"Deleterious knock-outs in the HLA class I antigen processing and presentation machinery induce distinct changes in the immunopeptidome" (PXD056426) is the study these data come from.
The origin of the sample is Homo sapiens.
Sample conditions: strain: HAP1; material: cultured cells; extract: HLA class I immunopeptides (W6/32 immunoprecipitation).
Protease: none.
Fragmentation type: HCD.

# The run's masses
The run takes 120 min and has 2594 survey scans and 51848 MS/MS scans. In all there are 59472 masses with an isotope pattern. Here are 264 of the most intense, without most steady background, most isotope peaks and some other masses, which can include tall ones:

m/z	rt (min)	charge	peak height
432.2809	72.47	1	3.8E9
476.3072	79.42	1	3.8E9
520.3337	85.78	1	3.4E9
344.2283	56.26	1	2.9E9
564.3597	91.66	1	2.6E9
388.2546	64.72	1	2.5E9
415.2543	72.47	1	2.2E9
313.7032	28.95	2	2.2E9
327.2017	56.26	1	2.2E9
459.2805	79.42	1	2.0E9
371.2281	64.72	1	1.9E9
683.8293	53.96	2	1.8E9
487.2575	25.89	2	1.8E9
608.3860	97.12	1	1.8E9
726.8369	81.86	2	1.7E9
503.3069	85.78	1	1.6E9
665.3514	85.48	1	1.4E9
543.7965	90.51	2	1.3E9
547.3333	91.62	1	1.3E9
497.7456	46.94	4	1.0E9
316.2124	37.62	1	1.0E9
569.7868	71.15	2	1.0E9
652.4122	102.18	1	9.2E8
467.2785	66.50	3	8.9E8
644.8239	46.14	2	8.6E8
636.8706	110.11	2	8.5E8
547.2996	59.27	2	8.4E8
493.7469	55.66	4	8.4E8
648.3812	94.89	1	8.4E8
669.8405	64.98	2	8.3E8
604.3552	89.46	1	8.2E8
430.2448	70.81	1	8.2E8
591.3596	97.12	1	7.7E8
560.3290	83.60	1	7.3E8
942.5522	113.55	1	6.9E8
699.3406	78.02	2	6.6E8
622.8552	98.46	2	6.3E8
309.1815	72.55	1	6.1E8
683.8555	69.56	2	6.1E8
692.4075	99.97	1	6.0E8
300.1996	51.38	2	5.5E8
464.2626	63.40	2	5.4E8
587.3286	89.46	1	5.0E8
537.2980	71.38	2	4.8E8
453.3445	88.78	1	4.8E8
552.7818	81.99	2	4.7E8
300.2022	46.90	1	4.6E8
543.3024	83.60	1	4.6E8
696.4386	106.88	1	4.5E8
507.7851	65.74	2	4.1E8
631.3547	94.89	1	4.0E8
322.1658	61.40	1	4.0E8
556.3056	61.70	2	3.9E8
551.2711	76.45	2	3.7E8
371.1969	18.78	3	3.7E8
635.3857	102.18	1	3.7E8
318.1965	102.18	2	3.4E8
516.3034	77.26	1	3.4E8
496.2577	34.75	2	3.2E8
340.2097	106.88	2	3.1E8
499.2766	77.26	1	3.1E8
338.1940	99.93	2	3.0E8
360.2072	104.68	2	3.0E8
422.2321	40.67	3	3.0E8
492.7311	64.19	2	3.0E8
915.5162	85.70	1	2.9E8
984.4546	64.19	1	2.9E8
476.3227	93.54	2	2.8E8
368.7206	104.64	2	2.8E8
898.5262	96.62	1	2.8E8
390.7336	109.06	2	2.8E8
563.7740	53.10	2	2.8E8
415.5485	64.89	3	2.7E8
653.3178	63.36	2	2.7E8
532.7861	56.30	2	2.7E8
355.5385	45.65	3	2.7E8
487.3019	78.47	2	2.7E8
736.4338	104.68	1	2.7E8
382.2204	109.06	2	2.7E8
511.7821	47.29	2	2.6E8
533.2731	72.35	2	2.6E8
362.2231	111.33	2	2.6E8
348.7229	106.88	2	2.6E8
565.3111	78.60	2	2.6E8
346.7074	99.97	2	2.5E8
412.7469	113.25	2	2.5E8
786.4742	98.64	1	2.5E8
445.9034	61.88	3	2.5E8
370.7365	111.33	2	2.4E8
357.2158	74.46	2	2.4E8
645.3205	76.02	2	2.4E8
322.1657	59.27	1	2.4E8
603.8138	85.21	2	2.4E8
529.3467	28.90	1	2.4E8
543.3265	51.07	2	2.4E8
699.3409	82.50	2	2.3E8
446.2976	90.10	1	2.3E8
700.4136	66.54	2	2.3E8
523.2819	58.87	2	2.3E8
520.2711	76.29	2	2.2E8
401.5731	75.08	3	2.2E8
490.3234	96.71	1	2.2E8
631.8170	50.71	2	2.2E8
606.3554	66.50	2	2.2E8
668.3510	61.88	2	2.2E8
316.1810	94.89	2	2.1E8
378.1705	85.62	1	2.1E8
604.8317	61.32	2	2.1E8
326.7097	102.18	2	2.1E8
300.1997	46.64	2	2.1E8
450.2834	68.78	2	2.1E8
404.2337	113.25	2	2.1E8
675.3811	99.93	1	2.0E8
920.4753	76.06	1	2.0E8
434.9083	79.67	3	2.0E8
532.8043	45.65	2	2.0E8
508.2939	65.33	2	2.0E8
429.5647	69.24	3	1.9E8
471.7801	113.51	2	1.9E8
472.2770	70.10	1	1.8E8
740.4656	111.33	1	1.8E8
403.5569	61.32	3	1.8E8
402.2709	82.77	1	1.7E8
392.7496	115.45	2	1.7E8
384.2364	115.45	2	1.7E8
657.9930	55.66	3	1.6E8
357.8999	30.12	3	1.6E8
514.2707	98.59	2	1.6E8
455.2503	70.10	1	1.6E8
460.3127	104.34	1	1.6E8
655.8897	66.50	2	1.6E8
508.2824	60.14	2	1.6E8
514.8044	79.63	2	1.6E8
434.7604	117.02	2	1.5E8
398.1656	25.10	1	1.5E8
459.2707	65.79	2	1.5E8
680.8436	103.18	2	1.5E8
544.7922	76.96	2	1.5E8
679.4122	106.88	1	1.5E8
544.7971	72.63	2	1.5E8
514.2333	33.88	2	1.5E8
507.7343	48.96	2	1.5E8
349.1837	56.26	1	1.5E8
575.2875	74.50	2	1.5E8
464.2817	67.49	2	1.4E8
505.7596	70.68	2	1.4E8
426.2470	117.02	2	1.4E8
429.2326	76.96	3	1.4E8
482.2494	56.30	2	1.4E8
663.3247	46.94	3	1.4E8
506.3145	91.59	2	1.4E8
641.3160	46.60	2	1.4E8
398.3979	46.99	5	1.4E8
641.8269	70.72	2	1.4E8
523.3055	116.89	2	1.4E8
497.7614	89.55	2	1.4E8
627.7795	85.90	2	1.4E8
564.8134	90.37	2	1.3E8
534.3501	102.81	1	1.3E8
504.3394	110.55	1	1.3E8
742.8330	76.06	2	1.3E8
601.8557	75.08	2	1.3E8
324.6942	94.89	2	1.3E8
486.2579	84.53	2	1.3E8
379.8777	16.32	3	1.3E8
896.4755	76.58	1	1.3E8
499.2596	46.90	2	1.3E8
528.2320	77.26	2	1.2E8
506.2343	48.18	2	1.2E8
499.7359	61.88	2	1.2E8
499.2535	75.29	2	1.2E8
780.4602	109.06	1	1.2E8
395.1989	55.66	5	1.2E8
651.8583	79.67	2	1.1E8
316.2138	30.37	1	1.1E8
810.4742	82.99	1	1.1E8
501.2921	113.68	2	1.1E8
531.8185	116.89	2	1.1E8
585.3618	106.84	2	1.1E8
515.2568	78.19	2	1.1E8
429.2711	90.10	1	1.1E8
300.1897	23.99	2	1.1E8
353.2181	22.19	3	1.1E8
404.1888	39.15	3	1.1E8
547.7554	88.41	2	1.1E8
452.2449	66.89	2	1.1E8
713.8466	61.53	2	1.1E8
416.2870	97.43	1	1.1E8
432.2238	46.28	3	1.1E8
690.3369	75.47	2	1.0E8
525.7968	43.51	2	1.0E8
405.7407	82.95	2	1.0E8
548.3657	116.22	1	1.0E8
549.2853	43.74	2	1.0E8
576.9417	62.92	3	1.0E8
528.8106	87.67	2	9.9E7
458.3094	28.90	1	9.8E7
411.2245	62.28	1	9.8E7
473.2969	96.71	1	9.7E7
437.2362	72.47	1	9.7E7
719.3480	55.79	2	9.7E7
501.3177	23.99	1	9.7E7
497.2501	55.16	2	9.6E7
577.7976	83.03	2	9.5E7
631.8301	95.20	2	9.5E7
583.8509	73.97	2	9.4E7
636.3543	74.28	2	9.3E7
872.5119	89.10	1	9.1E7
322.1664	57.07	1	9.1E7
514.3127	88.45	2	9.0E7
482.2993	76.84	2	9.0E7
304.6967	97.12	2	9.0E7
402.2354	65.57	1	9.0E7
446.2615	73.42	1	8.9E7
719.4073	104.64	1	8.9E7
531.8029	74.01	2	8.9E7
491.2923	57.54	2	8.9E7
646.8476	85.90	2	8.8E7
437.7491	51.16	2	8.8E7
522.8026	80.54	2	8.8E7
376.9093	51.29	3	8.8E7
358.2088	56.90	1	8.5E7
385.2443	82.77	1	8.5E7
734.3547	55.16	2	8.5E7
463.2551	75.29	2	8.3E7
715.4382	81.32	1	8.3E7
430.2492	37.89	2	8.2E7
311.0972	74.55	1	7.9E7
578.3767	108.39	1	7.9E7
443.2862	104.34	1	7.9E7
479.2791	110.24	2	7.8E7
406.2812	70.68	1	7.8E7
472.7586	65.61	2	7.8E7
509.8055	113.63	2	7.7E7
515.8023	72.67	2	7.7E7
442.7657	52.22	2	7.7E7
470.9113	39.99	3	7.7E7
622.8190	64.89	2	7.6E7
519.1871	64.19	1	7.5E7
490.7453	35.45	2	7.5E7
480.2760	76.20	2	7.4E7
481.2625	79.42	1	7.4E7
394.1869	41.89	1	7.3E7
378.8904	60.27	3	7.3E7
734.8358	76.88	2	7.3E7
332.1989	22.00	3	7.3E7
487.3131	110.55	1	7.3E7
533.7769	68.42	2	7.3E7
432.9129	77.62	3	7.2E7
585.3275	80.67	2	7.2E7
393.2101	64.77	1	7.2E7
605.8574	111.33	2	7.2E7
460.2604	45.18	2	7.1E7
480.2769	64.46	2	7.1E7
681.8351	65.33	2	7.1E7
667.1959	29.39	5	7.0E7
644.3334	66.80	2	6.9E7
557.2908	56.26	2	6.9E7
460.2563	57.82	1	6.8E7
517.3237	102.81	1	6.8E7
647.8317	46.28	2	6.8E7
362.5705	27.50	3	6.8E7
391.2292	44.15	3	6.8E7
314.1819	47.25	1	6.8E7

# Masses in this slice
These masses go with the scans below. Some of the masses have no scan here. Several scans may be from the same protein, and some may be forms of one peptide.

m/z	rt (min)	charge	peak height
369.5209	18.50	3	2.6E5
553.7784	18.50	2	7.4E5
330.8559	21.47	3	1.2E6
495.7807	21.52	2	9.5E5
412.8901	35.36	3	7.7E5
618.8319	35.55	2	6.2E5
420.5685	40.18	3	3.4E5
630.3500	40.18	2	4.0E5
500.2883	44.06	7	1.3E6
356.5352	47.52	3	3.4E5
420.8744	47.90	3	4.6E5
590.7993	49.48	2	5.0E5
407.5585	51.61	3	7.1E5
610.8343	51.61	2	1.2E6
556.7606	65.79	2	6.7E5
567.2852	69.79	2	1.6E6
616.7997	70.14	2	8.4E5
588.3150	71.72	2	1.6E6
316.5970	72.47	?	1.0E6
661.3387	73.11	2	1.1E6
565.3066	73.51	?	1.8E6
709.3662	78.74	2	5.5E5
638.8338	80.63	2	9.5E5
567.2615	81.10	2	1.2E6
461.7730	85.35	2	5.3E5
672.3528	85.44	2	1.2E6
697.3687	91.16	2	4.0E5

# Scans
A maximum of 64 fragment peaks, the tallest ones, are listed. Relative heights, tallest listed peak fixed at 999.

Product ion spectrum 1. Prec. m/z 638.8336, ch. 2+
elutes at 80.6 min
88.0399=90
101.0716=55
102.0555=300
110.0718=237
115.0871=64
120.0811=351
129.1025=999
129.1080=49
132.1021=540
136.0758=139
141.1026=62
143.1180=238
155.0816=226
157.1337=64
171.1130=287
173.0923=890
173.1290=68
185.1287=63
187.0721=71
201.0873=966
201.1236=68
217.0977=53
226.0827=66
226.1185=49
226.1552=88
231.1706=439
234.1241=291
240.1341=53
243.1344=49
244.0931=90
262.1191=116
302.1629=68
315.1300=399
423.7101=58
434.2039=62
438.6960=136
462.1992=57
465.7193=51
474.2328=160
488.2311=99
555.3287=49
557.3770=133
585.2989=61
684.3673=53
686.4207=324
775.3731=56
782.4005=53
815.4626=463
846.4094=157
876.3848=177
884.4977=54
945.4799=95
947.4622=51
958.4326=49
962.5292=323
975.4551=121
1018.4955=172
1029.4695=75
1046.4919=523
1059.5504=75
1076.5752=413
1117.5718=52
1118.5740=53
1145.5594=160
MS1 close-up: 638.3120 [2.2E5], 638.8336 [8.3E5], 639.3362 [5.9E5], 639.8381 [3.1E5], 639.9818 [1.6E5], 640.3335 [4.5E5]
Labelled peaks: y_1 +L 132.1021 | y_2 +V 231.1706 | y_5 +RVA 557.3770 | y_6 +E 686.4207 | y_7 +E 815.4626 | y_8 +F 962.5292 | y_9 +N 1076.5752 | b_2 +AE 201.0873 | b_3 +N 315.1300 | b_4 +F 462.1992 | b_7 +EER 876.3848 | b_7++ 438.6960 | b_8 +V 975.4551 | b_8++ 488.2311 | b_9 +A 1046.4919 | b_10 +V 1145.5594 | y_9-NH3 1059.5504 | b_8-NH3 958.4326 | b_9-NH3 1029.4695 | a_2 173.0923 | a_4 434.2039 | a_8 947.4622 | a_9 1018.4955 | a_10 1117.5718 | int(VA-CO) 143.1180 | int(VA) 171.1130 | int(EN-H2O) 226.0827 | int(NF-CO) 234.1241 | int(EN) 244.0931 | int(NF) 262.1191 | imm. E 102.0555 | imm. F 120.0811 | a_10 iso1 1118.5740
Peptide: AENFEERVAVL, very strong, 99%

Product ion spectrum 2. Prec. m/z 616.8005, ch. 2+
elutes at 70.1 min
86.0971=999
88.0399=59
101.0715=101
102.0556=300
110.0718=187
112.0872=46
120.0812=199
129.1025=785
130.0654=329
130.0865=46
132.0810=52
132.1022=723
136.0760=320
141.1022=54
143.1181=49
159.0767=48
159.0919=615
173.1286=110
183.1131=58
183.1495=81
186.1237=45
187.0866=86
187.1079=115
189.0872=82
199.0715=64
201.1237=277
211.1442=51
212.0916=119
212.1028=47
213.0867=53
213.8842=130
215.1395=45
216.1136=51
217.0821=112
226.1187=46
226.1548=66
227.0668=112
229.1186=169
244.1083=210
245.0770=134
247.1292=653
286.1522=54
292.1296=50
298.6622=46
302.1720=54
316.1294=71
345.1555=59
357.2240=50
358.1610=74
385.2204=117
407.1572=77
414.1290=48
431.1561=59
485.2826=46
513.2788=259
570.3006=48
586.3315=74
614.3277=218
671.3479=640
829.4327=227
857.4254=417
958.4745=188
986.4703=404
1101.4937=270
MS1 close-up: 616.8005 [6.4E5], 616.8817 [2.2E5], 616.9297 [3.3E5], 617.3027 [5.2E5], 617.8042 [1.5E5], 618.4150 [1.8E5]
Labelled peaks: y_1 +L 132.1022 | y_2 +D 247.1292 | b_2 +RE 286.1522 | b_3 +V 385.2204 | b_4 +Q 513.2788 | b_5 +T 614.3277 | b_6 +G 671.3479 | b_7 +W 857.4254 | b_8 +E 986.4703 | b_9 +D 1101.4937 | y_2-H2O 229.1186 | y_3-H2O 358.1610 | b_5-H2O++ 298.6622 | a_3 357.2240 | a_4 485.2826 | a_5 586.3315 | a_7 829.4327 | a_8 958.4745 | int(TG) 159.0767 | int(GW-CO) 216.1136 | int(ED-CO) 217.0821 | int(ED-H2O) 227.0668 | int(GW) 244.1083 | int(ED) 245.0770 | int(WE) 316.1294 | int(TGW) 345.1555 | int(WED) 431.1561 | imm. L/I 86.0971 | imm. D 88.0399 | imm. Q 101.0715 | imm. E 102.0556 | imm. R-NH3 112.0872 | imm. W 159.0919
Peptide: REVQTGWEDL, very strong, 99%

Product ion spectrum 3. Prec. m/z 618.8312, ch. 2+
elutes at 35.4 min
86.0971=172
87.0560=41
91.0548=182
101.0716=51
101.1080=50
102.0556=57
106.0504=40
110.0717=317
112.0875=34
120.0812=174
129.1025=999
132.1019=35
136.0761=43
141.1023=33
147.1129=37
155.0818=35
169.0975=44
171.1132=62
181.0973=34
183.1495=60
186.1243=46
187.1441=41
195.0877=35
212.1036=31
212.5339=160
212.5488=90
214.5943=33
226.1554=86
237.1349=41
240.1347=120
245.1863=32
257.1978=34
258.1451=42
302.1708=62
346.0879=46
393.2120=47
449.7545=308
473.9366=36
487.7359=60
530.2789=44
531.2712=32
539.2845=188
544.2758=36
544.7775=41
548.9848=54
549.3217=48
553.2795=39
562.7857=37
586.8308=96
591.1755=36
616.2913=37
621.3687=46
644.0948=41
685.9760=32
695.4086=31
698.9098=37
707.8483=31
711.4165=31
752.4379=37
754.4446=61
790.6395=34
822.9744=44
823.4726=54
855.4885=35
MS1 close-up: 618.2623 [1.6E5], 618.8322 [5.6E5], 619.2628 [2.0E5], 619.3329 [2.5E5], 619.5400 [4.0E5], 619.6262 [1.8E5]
Labelled peaks: y_1 +L 132.1019 | y_2 +I 245.1863 | y_5 +KM(ox)T 621.3687 | b_2 +KE 258.1451 | b_5 +TQE 616.2913 | b_9++ 553.2795 | b_2-H2O 240.1347 | b_8-H2O++ 487.7359 | b_9-H2O++ 544.2758 | b_9-NH3++ 544.7775 | a_1 101.1080 | precursor-CH4SO++ 586.8308 | imm. L/I 86.0971 | imm. Q 101.0716 | imm. E 102.0556
Peptide: KETQEKM(ox)TIL, strong, 90%

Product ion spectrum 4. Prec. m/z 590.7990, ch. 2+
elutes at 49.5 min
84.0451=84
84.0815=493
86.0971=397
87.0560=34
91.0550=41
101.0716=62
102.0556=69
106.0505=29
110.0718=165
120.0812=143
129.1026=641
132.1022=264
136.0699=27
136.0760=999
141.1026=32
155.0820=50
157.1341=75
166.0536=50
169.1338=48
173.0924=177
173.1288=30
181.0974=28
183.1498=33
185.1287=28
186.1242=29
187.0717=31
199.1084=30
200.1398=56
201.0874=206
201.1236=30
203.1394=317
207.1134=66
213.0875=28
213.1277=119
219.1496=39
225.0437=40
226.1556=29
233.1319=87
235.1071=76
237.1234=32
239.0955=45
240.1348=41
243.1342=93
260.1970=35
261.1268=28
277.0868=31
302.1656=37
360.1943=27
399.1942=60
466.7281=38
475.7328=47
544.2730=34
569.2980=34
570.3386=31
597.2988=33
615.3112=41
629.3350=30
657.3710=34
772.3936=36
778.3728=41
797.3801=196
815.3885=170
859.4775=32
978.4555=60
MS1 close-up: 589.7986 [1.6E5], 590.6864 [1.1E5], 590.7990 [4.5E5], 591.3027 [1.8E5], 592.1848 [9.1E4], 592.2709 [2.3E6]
Labelled peaks: y_1 +L 132.1022 | y_2 +A 203.1394 | b_2 +AE 201.0874 | b_9 815.3885 | b_10 +Y 978.4555 | y_2-H2O 185.1287 | b_9-H2O 797.3801 | b_9-H2O++ 399.1942 | a_2 173.0924 | int(GE) 187.0717 | int(AK) 200.1398 | int(YA-CO) 207.1134 | int(YA) 235.1071 | imm. E-H2O 84.0451 | imm. K-NH3 84.0815 | imm. L/I 86.0971 | imm. E 102.0556 | imm. Y 136.0760
Peptide: AEAKAGEGTYAL, moderate, 75% / something unlisted, very weak, 25%

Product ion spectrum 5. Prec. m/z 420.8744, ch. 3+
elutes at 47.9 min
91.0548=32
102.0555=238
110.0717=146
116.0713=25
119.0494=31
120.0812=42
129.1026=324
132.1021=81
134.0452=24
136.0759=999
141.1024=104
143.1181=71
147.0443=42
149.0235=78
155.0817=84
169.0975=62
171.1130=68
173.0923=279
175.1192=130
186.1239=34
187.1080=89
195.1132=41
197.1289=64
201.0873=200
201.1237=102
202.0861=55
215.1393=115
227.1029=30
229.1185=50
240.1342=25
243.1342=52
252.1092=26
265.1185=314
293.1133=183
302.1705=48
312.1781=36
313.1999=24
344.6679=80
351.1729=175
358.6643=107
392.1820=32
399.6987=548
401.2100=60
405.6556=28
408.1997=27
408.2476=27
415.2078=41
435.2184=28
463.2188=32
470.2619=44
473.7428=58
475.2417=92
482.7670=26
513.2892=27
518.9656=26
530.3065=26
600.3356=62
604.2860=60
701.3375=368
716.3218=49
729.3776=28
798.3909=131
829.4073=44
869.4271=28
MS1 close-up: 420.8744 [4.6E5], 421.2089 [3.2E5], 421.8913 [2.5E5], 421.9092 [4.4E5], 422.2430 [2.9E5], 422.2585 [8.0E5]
Labelled peaks: y_1 +R 175.1192 | y_2 +H 312.1781 | y_3 +Y 475.2417 | y_4 +E 604.2860 | y_5 +P 701.3375 | y_5++ 351.1729 | y_6 +P 798.3909 | y_6++ 399.6987 | y_7 +A 869.4271 | y_7++ 435.2184 | b_2 +YE 293.1133 | b_3 +V 392.1820 | b_4 +A 463.2188 | a_2 265.1185 | int(AP-CO) 141.1024 | int(VA-CO) 143.1181 | int(AP) 169.0975 | int(VA) 171.1130 | int(PP) 195.1132 | int(EV-CO) 201.1237 | int(PE) 227.1029 | int(EV) 229.1185 | imm. E 102.0555 | imm. H 110.0717 | imm. Y 136.0759
Peptide: YEVAPPEYHR, very strong, 99%

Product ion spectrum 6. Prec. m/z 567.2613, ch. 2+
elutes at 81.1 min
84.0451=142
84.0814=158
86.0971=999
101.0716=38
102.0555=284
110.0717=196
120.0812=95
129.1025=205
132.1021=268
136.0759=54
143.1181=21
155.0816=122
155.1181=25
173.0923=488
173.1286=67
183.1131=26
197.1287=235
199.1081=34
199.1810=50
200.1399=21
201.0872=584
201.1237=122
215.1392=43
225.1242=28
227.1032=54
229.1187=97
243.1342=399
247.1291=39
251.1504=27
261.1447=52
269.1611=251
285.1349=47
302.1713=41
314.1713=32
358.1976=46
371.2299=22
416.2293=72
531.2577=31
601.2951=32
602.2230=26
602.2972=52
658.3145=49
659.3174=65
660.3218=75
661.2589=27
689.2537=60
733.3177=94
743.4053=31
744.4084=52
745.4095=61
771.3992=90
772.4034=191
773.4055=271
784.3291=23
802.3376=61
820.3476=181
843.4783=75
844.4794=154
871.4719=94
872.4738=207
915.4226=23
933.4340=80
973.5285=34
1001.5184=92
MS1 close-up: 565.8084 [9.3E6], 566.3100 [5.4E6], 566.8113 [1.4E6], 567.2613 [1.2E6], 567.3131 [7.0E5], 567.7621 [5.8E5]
Labelled peaks: y_1 +L 132.1021 | y_2 +H 269.1611 | y_3 +F 416.2293 | y_4 +D 531.2577 | y_6 +SD 733.3177 | y_7 +S 820.3476 | y_8 +L 933.4340 | b_2 +AE 201.0872 | b_3 +L 314.1713 | y_2-H2O 251.1504 | y_7-H2O 802.3376 | y_8-H2O 915.4226 | a_2 173.0923 | int(LS-CO) 173.1286 | int(LS-H2O) 183.1131 | int(LS) 201.1237 | int(EL-CO) 215.1392 | int(EL-H2O) 225.1242 | int(EL) 243.1342 | int(FH) 285.1349 | imm. E-H2O 84.0451 | imm. L/I 86.0971 | imm. E 102.0555 | imm. H 110.0717 | imm. F 120.0812
Peptide: AELSSDDFHL, very strong, 99%

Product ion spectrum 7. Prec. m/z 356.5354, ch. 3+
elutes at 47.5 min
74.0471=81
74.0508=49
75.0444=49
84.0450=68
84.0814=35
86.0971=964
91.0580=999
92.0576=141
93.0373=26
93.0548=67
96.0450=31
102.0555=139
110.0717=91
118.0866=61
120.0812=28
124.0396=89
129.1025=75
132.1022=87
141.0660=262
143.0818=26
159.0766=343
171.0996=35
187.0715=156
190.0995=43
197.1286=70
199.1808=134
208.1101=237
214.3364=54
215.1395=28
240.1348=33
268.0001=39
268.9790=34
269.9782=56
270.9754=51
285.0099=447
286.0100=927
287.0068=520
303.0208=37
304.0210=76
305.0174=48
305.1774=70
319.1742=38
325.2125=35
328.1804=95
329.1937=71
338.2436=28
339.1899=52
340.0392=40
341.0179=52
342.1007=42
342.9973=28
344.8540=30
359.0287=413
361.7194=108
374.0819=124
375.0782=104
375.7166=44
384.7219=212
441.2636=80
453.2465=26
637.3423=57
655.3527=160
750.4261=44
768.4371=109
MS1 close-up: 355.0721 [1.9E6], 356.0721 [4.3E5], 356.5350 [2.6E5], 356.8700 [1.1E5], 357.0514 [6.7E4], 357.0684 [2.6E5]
Labelled peaks: y_1 +I 132.1022 | y_5 655.3527 | y_5++ 328.1804 | y_6 +L 768.4371 | y_6++ 384.7219 | y_7++ +I 441.2636 | b_2 +GE 187.0715 | y_5-H2O 637.3423 | y_5-H2O++ 319.1742 | y_6-H2O 750.4261 | y_6-H2O++ 375.7166 | a_2 159.0766 | imm. E-H2O 84.0450 | imm. L/I 86.0971 | imm. E 102.0555 | imm. H 110.0717
Peptide: GEILTREHI, very strong, 98%

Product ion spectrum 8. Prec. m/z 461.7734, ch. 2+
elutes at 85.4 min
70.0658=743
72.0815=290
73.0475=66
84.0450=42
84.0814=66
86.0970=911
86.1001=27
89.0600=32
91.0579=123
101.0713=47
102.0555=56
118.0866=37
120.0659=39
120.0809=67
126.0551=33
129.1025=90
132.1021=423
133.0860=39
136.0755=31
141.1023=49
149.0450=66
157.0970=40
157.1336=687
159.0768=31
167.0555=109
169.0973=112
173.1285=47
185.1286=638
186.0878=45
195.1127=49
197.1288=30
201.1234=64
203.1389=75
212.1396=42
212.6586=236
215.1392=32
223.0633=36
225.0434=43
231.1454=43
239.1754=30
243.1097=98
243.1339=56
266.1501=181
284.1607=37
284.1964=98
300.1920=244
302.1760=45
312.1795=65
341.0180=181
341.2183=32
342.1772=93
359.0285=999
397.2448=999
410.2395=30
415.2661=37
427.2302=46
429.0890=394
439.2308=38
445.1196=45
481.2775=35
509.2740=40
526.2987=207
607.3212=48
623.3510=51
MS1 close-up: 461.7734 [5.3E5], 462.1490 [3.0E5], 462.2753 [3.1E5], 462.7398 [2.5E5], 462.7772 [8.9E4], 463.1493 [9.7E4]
Labelled peaks: y_1 +L 132.1021 | y_2 +A 203.1389 | y_3 +P 300.1920 | y_4 +P 397.2448 | b_2 +AL 185.1286 | b_3 +V 284.1964 | b_4 +G 341.2183 | b_6 +GQ 526.2987 | b_7 +P 623.3510 | b_6-NH3 509.2740 | a_2 157.1336 | int(VG-CO) 129.1025 | int(PA-CO) 141.1023 | int(VG) 157.0970 | int(PA) 169.0973 | int(GQ) 186.0878 | int(PP) 195.1127 | int(GGQ) 243.1097 | int(PPA) 266.1501 | int(VGGQ) 342.1772 | imm. P 70.0658 | imm. V 72.0815 | imm. Q-NH3 84.0450 | imm. L/I 86.0970 | imm. Q 101.0713
Peptide: ALVGGQPPAL, very strong, 99%

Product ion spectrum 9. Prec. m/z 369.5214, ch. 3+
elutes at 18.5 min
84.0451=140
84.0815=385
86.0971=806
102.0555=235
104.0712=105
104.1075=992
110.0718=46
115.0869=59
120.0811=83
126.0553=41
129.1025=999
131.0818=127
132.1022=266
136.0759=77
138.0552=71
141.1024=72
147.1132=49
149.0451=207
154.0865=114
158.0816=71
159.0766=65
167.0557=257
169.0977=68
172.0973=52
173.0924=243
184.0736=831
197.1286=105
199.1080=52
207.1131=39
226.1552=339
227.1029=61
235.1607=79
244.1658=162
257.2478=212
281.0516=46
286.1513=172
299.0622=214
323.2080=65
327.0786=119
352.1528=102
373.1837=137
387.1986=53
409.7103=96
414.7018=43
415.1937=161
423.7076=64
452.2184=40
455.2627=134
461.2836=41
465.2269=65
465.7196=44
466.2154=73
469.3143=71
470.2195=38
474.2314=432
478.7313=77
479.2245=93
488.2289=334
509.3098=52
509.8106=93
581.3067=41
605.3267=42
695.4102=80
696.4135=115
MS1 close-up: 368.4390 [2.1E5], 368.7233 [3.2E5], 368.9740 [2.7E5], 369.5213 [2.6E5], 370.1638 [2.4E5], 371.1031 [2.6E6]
Labelled peaks: y_1 +I 132.1022 | y_5 605.3267 | b_2 +RE 286.1513 | b_3 +E 415.1937 | b_6++ +SSR 373.1837 | b_7++ +T 423.7076 | b_8++ +E 488.2289 | b_7-H2O++ 414.7018 | b_8-H2O++ 479.2245 | a_3 387.1986 | int(SRTE) 474.2314 | imm. E-H2O 84.0451 | imm. L/I 86.0971 | imm. E 102.0555
Peptide: REESSRTEI, very strong, 99%

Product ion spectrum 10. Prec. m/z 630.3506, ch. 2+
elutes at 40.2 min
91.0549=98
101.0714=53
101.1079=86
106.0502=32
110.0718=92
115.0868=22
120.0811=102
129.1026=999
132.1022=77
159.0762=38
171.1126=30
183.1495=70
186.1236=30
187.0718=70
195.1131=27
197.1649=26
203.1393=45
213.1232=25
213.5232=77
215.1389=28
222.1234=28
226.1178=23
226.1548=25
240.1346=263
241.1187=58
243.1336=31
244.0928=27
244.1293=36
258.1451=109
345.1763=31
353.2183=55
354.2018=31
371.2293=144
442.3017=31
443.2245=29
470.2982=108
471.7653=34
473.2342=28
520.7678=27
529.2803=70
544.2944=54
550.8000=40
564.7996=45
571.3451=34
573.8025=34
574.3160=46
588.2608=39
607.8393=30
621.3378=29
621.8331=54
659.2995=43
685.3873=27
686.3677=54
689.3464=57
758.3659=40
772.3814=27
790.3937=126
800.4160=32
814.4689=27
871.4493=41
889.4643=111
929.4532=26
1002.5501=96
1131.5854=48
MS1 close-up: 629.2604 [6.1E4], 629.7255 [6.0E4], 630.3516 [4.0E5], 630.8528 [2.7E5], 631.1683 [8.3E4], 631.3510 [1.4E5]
Labelled peaks: y_1 +L 132.1022 | y_2 +A 203.1393 | y_5 +KQD 574.3160 | y_6 +D 689.3464 | y_6++ 345.1763 | y_7 +T 790.3937 | y_8 +V 889.4643 | y_9 +I 1002.5501 | y_10 +E 1131.5854 | b_2 +KE 258.1451 | b_3 +I 371.2293 | b_4 +V 470.2982 | b_5 +T 571.3451 | b_6 +D 686.3677 | b_7 +K 814.4689 | b_8++ +Q 471.7653 | b_9++ +D 529.2803 | b_10++ +A 564.7996 | y_7-H2O 772.3814 | y_8-H2O 871.4493 | b_2-H2O 240.1346 | b_2-NH3 241.1187 | b_3-H2O 353.2183 | b_3-NH3 354.2018 | b_9-NH3++ 520.7678 | a_1 101.1079 | a_4 442.3017 | precursor-H2O++ 621.3378 | precursor-NH3++ 621.8331 | int(DA-CO) 159.0762 | int(DA) 187.0718 | int(EI-CO) 215.1389 | int(EI) 243.1336 | int(QD) 244.0928 | int(DK) 244.1293 | int(KQDA) 443.2245 | int(TDKQ) 473.2342 | imm. Q 101.0714
Peptide: KEIVTDKQDAL, very strong, 99%

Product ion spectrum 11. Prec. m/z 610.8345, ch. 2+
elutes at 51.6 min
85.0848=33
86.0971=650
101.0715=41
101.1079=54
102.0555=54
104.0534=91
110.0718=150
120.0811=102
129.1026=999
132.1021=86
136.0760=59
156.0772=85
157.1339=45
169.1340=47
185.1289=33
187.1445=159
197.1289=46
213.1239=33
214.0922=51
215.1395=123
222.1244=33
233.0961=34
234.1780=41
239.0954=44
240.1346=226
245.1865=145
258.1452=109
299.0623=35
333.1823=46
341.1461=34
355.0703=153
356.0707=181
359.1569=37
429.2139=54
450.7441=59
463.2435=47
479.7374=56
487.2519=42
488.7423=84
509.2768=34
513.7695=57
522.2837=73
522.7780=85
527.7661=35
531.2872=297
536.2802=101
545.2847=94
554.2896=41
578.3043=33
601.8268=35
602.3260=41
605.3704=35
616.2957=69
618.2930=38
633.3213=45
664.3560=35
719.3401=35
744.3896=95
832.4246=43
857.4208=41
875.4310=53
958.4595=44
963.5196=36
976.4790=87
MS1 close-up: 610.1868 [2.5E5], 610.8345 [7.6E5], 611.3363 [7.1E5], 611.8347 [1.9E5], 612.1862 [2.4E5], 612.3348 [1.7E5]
Against scan 3, this peptide measures about 15.99 Da lighter. Shared peaks include that scan's b_2, b_5, y_1 and y_2. Shifted by that mass, divided by the ion's charge: that scan's b_9++ to 545.2847, y_5 to 605.3704.
Labelled peaks: y_1 +L 132.1021 | y_2 +I 245.1865 | y_5 +KMT 605.3704 | y_8 +TQE 963.5196 | b_2 +KE 258.1452 | b_4 +TQ 487.2519 | b_5 +E 616.2957 | b_6 +K 744.3896 | b_7 +M 875.4310 | b_8 +T 976.4790 | b_8++ 488.7423 | b_9++ +I 545.2847 | b_2-H2O 240.1346 | b_7-H2O 857.4208 | b_7-H2O++ 429.2139 | b_8-H2O 958.4595 | b_8-H2O++ 479.7374 | b_9-H2O++ 536.2802 | a_1 101.1079 | precursor-H2O++ 601.8268 | int(ETQ-H2O) 341.1461 | int(ETQ) 359.1569 | imm. L/I 86.0971 | imm. Q 101.0715 | imm. E 102.0555 | imm. M 104.0534 | precursor-H2O++ iso1 602.3260
Peptide: KETQEKMTIL, very strong, 99%

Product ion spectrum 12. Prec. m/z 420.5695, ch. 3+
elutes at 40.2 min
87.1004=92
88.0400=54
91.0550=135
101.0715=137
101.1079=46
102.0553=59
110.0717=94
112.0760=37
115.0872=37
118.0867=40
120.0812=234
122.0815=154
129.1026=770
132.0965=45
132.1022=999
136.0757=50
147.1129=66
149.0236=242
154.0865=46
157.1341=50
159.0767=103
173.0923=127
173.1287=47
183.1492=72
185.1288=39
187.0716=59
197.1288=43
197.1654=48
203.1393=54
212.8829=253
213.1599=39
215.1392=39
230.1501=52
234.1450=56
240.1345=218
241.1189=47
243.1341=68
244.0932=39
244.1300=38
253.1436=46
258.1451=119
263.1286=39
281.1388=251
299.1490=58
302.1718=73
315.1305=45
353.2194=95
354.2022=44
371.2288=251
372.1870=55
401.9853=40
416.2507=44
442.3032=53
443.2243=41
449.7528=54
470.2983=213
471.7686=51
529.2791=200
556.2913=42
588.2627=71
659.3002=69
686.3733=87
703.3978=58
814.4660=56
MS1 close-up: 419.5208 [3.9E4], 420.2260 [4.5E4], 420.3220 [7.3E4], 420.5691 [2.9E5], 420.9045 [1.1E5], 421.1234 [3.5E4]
The same neutral mass as scan 10, at another charge and at about the same time. Recurring here: that scan's b_3, b_4, b_6, b_7, b_8++, b_9++, y_1 and y_2.
Labelled peaks: y_1 +L 132.1022 | y_2 +A 203.1393 | b_2 +KE 258.1451 | b_3 +I 371.2288 | b_4 +V 470.2983 | b_6 +TD 686.3733 | b_7 +K 814.4660 | b_8++ +Q 471.7686 | b_9++ +D 529.2791 | y_2-H2O 185.1288 | b_2-H2O 240.1345 | b_2-NH3 241.1189 | b_3-H2O 353.2194 | b_3-NH3 354.2022 | b_10-NH3++ 556.2913 | a_1 101.1079 | a_2 230.1501 | a_4 442.3032 | int(QDA) 315.1305 | int(DKQ) 372.1870 | int(KQDA) 443.2243 | imm. D 88.0400 | imm. Q 101.0715 | imm. E 102.0553
Peptide: KEIVTDKQDAL, very strong, 99%

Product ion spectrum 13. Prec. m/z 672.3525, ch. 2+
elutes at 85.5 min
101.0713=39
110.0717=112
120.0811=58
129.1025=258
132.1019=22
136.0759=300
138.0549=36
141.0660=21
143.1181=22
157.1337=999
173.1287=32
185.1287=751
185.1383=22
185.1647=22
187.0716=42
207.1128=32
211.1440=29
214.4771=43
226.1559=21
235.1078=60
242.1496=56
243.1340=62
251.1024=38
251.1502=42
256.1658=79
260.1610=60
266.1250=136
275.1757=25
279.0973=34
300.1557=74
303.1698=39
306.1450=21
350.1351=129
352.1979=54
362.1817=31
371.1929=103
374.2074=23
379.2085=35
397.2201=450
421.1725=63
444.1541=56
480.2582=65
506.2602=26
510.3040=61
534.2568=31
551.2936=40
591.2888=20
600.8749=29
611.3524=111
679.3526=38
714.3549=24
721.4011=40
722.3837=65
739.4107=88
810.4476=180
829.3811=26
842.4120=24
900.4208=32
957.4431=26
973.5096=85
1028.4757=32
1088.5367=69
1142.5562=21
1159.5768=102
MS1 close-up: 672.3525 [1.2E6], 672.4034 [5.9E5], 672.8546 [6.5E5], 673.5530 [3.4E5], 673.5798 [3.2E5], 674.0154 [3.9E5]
Labelled peaks: y_1 +L 132.1019 | y_2 +Q 260.1610 | y_3 +H 397.2201 | y_4 +I 510.3040 | y_5 +T 611.3524 | y_6 +Q 739.4107 | y_7 +A 810.4476 | y_8 +Y 973.5096 | y_9 +D 1088.5367 | y_10 +A 1159.5768 | b_2 +AL 185.1287 | b_3 +A 256.1658 | b_4 +D 371.1929 | b_5 +Y 534.2568 | y_2-H2O 242.1496 | y_2-NH3 243.1340 | y_3-H2O 379.2085 | y_6-H2O 721.4011 | y_6-NH3 722.3837 | y_10-NH3 1142.5562 | a_2 157.1337 | a_5 506.2602 | int(AD) 187.0716 | int(YA-CO) 207.1128 | int(YA) 235.1078 | int(DY-CO) 251.1024 | int(IH) 251.1502 | int(HQ) 266.1250 | int(DY) 279.0973 | int(LAD) 300.1557 | int(ADY) 350.1351 | int(TIH) 352.1979 | int(ADYA) 421.1725 | int(QTIH) 480.2582 | imm. Q 101.0713 | imm. H 110.0717 | imm. Y 136.0759
Peptide: ALADYAQTIHQL, very strong, 99%

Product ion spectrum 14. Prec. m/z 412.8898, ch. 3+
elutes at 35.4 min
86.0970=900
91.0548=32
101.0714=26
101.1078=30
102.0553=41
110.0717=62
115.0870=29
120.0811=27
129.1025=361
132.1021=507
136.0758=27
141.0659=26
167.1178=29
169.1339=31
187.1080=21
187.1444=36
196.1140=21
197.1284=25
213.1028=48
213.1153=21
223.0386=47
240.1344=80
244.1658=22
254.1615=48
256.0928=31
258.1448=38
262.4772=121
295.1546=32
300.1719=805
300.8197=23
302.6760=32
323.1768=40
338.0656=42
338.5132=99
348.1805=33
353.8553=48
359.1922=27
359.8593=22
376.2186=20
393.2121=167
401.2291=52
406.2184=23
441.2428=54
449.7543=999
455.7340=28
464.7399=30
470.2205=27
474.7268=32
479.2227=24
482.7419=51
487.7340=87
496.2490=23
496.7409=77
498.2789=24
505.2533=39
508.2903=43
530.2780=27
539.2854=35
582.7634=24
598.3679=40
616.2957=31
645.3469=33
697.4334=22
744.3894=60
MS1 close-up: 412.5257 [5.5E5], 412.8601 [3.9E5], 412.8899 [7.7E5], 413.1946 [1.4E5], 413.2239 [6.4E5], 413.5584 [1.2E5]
Same neutral mass as scan 3, in a different charge state and at about the same time. The peaks in common include scan 3's b_2, b_5 and y_1.
Labelled peaks: y_1 +L 132.1021 | b_2 +KE 258.1448 | b_3 +T 359.1922 | b_5 +QE 616.2957 | b_6 +K 744.3894 | b_8++ +M(ox)T 496.7409 | y_5-NH3++ 302.6760 | b_2-H2O 240.1344 | b_4-NH3 470.2205 | b_8-H2O++ 487.7340 | a_1 101.1078 | imm. L/I 86.0970 | imm. Q 101.0714 | imm. E 102.0553
Peptide: KETQEKM(ox)TIL, very strong, 99%

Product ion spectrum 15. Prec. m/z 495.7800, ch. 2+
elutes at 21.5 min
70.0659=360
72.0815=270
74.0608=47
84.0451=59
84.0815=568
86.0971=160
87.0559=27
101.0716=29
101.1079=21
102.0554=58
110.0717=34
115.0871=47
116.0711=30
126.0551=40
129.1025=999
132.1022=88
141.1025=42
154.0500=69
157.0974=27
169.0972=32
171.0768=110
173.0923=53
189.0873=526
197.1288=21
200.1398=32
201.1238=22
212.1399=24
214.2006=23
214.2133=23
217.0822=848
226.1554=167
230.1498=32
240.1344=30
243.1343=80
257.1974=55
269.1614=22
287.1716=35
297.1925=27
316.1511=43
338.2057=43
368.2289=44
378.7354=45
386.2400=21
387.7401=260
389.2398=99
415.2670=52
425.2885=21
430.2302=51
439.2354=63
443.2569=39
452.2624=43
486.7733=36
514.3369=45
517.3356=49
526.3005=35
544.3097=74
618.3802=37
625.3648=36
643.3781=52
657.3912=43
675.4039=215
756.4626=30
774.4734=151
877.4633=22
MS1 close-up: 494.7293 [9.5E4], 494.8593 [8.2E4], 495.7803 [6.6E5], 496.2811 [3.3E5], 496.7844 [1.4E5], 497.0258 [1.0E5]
Labelled peaks: y_1 +L 132.1022 | y_3 +KE 389.2398 | y_4 +K 517.3356 | y_5 +T 618.3802 | y_6 +G 675.4039 | y_6++ 338.2057 | y_7 +V 774.4734 | y_7++ 387.7401 | y_8++ +E 452.2624 | b_2 +SE 217.0822 | b_3 +V 316.1511 | b_8++ 430.2302 | y_2-H2O 243.1343 | y_6-H2O 657.3912 | y_7-H2O 756.4626 | y_7-H2O++ 378.7354 | y_8-H2O++ 443.2569 | a_2 189.0873 | precursor-H2O++ 486.7733 | int(VG-CO) 129.1025 | int(VG) 157.0974 | int(TK-H2O) 212.1399 | int(TK) 230.1498 | int(KK) 257.1974 | int(GTK-H2O) 269.1614 | int(GTK) 287.1716 | int(KKE-H2O) 368.2289 | int(KKE) 386.2400 | int(GTKK) 415.2670 | imm. V 72.0815 | imm. T 74.0608 | imm. E-H2O 84.0451 | imm. K-NH3 84.0815 | imm. L/I 86.0971 | imm. K 101.1079 | imm. E 102.0554
Peptide: SEVGTKKEL, very strong, 99%

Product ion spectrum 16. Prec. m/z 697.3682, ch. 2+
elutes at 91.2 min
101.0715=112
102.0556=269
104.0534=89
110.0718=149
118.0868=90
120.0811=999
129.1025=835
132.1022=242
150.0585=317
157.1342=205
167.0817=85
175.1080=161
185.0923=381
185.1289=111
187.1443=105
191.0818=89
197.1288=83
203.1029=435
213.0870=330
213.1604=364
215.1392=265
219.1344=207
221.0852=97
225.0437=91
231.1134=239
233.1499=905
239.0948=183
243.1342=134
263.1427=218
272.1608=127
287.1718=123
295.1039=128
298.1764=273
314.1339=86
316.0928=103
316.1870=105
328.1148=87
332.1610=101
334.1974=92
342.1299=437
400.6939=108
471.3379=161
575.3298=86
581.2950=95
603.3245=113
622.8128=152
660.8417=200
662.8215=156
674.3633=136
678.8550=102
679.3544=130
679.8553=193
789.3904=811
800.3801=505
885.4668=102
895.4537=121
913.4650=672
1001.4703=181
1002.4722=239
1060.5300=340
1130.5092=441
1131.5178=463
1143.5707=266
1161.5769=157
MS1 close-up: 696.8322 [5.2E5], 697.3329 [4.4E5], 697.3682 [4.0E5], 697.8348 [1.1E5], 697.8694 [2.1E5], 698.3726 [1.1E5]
Labelled peaks: y_1 +L 132.1022 | y_2 +T 233.1499 | y_3 +T 334.1974 | b_3 +KGT 287.1718 | b_8 800.3801 | b_8++ 400.6939 | b_9 +I 913.4650 | b_10 +F 1060.5300 | b_11 +T 1161.5769 | b_11++ 581.2950 | y_2-H2O 215.1392 | y_3-H2O 316.1870 | b_9-H2O 895.4537 | b_11-H2O 1143.5707 | b_12-H2O++ 622.8128 | a_9 885.4668 | int(PSE) 314.1339 | imm. E 102.0556 | imm. F 120.0811
Peptide: KGTPSEAEIFTTL, very strong, 98%
Looks chimeric with: REFGIADPDEIM, charge 2, m/z 696.83; its peaks: y_1 150.0585 | y_2 263.1427 | b_5 603.3245 | b_6 674.3633 | b_7 789.3904 | b_9 1001.4703 | b_10 1130.5092

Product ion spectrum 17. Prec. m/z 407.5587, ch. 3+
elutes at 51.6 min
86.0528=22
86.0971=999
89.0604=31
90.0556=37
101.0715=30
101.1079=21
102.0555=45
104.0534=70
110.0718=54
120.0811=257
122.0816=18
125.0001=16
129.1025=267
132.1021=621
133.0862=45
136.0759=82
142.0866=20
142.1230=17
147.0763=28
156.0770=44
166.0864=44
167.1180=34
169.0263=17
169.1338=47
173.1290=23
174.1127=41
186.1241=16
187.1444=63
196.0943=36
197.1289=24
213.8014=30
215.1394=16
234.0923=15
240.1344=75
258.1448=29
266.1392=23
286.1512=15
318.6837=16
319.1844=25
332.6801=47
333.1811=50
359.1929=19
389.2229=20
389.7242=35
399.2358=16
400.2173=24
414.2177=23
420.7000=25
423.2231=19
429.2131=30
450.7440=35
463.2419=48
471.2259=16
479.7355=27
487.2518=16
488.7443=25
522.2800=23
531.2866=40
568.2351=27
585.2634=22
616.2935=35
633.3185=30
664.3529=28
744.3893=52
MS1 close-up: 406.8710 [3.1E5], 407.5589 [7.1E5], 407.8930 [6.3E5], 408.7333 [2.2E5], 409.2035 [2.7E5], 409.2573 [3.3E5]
Same neutral mass as scan 11, in a different charge state and at about the same time. Recurring here: scan 11's b_2, b_4, b_5, b_6, b_8++ and y_1.
Labelled peaks: y_1 +L 132.1021 | b_2 +KE 258.1448 | b_3 +T 359.1929 | b_4 +Q 487.2518 | b_5 +E 616.2935 | b_6 +K 744.3893 | b_8++ +MT 488.7443 | y_7-NH3++ 423.2231 | b_2-H2O 240.1344 | b_7-H2O++ 429.2131 | b_8-H2O++ 479.7355 | a_1 101.1079 | int(TI-CO) 187.1444 | int(TI-H2O) 197.1289 | int(TI) 215.1394 | imm. L/I 86.0971 | imm. Q 101.0715 | imm. E 102.0555 | imm. M 104.0534
Peptide: KETQEKMTIL, very strong, 99%

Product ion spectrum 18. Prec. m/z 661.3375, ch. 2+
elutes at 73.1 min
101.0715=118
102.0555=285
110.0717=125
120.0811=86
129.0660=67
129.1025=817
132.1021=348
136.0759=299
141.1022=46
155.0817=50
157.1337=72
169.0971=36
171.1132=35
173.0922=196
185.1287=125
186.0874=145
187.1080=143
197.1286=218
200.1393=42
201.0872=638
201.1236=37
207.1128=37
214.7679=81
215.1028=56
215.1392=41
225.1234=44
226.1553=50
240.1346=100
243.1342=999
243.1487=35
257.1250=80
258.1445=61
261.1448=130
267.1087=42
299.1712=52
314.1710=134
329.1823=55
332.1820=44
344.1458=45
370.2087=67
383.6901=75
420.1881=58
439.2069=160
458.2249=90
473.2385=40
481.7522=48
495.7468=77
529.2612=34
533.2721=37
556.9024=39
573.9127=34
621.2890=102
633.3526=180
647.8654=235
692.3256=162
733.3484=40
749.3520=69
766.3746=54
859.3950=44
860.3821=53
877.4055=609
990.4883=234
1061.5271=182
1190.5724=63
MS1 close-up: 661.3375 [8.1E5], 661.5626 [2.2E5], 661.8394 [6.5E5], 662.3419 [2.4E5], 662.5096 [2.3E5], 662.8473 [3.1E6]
Labelled peaks: y_1 +L 132.1021 | y_2 +E 261.1448 | y_3 +A 332.1820 | b_2 +KE 258.1445 | b_3 +A 329.1823 | b_4 +E 458.2249 | b_5 +Y 621.2890 | b_6 +A 692.3256 | b_7 +G 749.3520 | b_8 +Q 877.4055 | b_8++ 439.2069 | b_9 +L 990.4883 | b_9++ 495.7468 | b_10 +A 1061.5271 | b_11 +E 1190.5724 | y_2-H2O 243.1342 | y_3-H2O 314.1710 | b_2-H2O 240.1346 | b_8-H2O 859.3950 | b_8-NH3 860.3821 | int(AG) 129.0660 | int(LA-CO) 157.1337 | int(EA-CO) 173.0922 | int(LA) 185.1287 | int(GQ) 186.0874 | int(EA) 201.0872 | int(AGQ) 257.1250 | int(GQL) 299.1712 | int(AGQL) 370.2087 | int(YAGQ) 420.1881 | imm. Q 101.0715 | imm. E 102.0555 | imm. Y 136.0759
Peptide: KEAEYAGQLAEL, very strong, 99%

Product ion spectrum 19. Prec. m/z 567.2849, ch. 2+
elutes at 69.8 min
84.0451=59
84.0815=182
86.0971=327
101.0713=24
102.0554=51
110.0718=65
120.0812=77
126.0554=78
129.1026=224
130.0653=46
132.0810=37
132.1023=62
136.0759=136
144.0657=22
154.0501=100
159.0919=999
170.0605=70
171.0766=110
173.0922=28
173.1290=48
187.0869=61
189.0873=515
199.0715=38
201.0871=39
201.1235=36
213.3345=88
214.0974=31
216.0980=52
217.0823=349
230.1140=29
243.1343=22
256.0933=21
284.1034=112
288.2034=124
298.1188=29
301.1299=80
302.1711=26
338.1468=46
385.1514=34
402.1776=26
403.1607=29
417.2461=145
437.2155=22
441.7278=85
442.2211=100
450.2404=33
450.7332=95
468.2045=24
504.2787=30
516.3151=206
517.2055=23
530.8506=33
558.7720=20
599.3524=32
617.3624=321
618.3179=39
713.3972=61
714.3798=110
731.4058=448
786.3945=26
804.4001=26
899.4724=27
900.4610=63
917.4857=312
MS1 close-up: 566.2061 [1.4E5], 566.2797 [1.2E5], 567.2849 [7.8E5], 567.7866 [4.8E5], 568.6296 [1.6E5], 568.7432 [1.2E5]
Labelled peaks: y_1 +L 132.1023 | y_2 +R 288.2034 | y_3 +E 417.2461 | y_4 +V 516.3151 | y_5 +T 617.3624 | y_6 +N 731.4058 | y_7 +W 917.4857 | b_2 +SE 217.0823 | b_3 +W 403.1607 | b_4 +N 517.2055 | y_5-H2O 599.3524 | y_6-H2O 713.3972 | y_6-NH3 714.3798 | y_7-H2O 899.4724 | y_7-NH3 900.4610 | y_7-H2O++ 450.2404 | y_7-NH3++ 450.7332 | b_2-H2O 199.0715 | b_3-H2O 385.1514 | a_2 189.0873 | precursor-NH3++ 558.7720 | int(TV-CO) 173.1290 | int(TV) 201.1235 | int(NT) 216.0980 | int(WN) 301.1299 | int(WNT) 402.1776 | imm. E-H2O 84.0451 | imm. L/I 86.0971 | imm. E 102.0554 | imm. W 159.0919
Peptide: SEWNTVERL, very strong, 99%

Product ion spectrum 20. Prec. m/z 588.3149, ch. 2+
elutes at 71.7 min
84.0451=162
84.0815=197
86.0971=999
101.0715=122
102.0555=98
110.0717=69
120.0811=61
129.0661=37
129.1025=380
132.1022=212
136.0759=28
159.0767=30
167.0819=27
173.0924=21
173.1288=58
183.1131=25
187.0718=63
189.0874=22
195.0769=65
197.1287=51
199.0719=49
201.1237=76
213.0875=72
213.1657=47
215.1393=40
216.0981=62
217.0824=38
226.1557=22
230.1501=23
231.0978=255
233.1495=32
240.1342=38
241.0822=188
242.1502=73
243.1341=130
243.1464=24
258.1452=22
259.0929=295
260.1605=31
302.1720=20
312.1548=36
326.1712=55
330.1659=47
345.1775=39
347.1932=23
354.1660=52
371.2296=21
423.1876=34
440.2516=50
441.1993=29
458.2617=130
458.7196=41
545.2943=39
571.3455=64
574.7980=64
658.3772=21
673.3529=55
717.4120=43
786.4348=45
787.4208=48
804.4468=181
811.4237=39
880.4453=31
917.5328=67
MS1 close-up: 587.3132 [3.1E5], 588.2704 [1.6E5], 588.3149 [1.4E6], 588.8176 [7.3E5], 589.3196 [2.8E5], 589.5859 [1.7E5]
Labelled peaks: y_1 +L 132.1022 | y_2 +Q 260.1605 | y_3 +S 347.1932 | y_6 +EKL 717.4120 | y_7 +S 804.4468 | y_8 +I 917.5328 | b_2 +EE 259.0929 | y_2-H2O 242.1502 | y_2-NH3 243.1341 | y_3-NH3 330.1659 | y_5-NH3 571.3455 | y_7-H2O 786.4348 | y_7-NH3 787.4208 | b_2-H2O 241.0822 | b_3-H2O 354.1660 | b_4-H2O 441.1993 | b_7-H2O 811.4237 | a_1 102.0555 | a_2 231.0978 | int(IS-CO) 173.1288 | int(IS-H2O) 183.1131 | int(SE-CO) 189.0874 | int(SE-H2O) 199.0719 | int(IS) 201.1237 | int(SQ) 216.0981 | int(SE) 217.0824 | int(EK-CO) 230.1501 | int(EK-H2O) 240.1342 | int(EK) 258.1452 | int(SEK) 345.1775 | int(EKL) 371.2296 | int(ISEK) 458.2617 | imm. E-H2O 84.0451 | imm. K-NH3 84.0815 | imm. L/I 86.0971 | imm. Q 101.0715
Peptide: EEISEKLSQL, very strong, 99%

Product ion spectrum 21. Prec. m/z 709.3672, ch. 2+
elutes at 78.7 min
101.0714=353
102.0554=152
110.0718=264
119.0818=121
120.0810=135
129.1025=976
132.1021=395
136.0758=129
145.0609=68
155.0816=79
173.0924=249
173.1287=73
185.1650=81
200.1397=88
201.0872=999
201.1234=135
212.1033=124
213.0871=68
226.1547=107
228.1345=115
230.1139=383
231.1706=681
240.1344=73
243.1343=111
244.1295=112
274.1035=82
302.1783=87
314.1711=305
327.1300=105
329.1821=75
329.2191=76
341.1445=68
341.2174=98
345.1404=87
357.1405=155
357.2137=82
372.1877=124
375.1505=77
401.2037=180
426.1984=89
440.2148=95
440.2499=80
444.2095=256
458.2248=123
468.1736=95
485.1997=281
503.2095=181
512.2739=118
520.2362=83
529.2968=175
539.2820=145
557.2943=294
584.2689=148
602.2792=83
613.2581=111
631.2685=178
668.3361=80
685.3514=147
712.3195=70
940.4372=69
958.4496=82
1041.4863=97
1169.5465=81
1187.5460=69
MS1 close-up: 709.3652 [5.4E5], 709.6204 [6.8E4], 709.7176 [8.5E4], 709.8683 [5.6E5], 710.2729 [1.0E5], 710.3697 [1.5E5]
Labelled peaks: y_1 +L 132.1021 | y_2 +V 231.1706 | b_2 +AE 201.0872 | b_3 +I 314.1711 | b_4 +S 401.2037 | b_5 +G 458.2248 | b_6 +V 557.2943 | b_7 +Q 685.3514 | b_10 +GSE 958.4496 | b_12 +TQ 1187.5460 | y_3-H2O 341.2174 | b_5-H2O 440.2148 | b_6-H2O 539.2820 | b_10-H2O 940.4372 | b_11-H2O 1041.4863 | b_12-H2O 1169.5465 | a_2 173.0924 | a_6 529.2968 | int(SGV) 244.1295 | int(GSE) 274.1035 | int(TQV) 329.1821 | int(ISGV) 357.2137 | int(SGVQ) 372.1877 | int(GSET) 375.1505 | imm. Q 101.0714 | imm. E 102.0554
Peptide: AEISGVQGSETQVL, very strong, 99%

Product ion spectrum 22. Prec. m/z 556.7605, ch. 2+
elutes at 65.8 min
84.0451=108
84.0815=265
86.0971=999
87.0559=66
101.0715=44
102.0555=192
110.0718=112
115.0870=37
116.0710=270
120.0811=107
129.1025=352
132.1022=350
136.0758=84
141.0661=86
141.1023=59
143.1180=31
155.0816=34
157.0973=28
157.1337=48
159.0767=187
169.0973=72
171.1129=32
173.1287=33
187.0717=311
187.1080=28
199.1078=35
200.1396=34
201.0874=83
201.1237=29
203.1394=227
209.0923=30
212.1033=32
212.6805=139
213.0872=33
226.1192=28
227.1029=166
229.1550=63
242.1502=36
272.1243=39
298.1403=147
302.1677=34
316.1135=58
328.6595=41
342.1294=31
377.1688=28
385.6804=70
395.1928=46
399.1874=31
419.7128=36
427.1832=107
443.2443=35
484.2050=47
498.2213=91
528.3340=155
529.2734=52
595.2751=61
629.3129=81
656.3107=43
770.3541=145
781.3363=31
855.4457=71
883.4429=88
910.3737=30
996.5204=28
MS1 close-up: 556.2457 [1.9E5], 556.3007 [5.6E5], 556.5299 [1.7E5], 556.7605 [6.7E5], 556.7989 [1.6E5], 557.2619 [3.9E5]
Labelled peaks: y_1 +L 132.1022 | y_2 +A 203.1394 | y_6 629.3129 | b_2 +GE 187.0717 | b_3 +E 316.1135 | b_5 +PA 484.2050 | b_8 +PEA 781.3363 | b_9 +E 910.3737 | a_2 159.0767 | int(AEA) 272.1243 | int(EPA) 298.1403 | int(EPAP) 395.1928 | int(EEPA) 427.1832 | int(PEAEA) 498.2213 | int(PAPEAE) 595.2751 | imm. E-H2O 84.0451 | imm. L/I 86.0971 | imm. E 102.0555
Peptide: GEEPAPEAEAL, very strong, 99%

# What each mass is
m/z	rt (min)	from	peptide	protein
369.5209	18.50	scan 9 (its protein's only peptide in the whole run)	REESSRTEI	ZC3H13 (rests on one peptide)
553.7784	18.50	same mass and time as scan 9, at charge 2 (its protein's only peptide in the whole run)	REESSRTEI	ZC3H13 (rests on one peptide)
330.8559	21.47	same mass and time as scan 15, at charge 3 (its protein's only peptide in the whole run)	SEVGTKKEL	ZNF251 (rests on one peptide)
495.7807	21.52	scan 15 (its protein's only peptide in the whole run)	SEVGTKKEL	ZNF251 (rests on one peptide)
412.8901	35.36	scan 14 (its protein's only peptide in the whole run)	KETQEKM(ox)TIL	ATP6V1G1 (rests on one peptide)
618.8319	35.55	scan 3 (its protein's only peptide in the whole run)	KETQEKM(ox)TIL	ATP6V1G1 (rests on one peptide)
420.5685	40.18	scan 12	KEIVTDKQDAL	CDK12
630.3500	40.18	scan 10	KEIVTDKQDAL	CDK12
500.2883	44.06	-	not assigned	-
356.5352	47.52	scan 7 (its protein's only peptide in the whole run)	GEILTREHI	KIZ (rests on one peptide)
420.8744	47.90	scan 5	YEVAPPEYHR	MORF4L1
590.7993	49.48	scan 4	AEAKAGEGTYAL (uncertain)	PES1, if the peptide is right
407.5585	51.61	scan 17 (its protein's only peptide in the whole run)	KETQEKMTIL	ATP6V1G1 (rests on one peptide)
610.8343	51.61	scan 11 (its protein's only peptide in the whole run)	KETQEKMTIL	ATP6V1G1 (rests on one peptide)
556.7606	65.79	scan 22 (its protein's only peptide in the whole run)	GEEPAPEAEAL	TP53RK (rests on one peptide)
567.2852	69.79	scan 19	SEWNTVERL	PES1
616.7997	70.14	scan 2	REVQTGWEDL	SPTBN2
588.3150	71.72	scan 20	EEISEKLSQL	SPTBN2
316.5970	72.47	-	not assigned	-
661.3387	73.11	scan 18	KEAEYAGQLAEL	SKIL
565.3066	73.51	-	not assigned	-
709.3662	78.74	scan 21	AEISGVQGSETQVL	EHBP1L1
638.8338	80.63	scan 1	AENFEERVAVL	SOS2
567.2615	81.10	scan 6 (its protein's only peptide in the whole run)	AELSSDDFHL	GLG1 (rests on one peptide)
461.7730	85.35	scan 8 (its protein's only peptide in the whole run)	ALVGGQPPAL	CC2D1A (rests on one peptide)
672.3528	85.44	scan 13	ALADYAQTIHQL	SPTBN2
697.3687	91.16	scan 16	KGTPSEAEIFTTL	FNDC3A

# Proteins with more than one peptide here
- Scans 2, 13 and 20: 3 peptides of Spectrin beta chain, non-erythrocytic 2 (SPTBN2, O15020). These scans cover residues 1041-1050, 1636-1647 and 1982-1991 of its 2390 residues.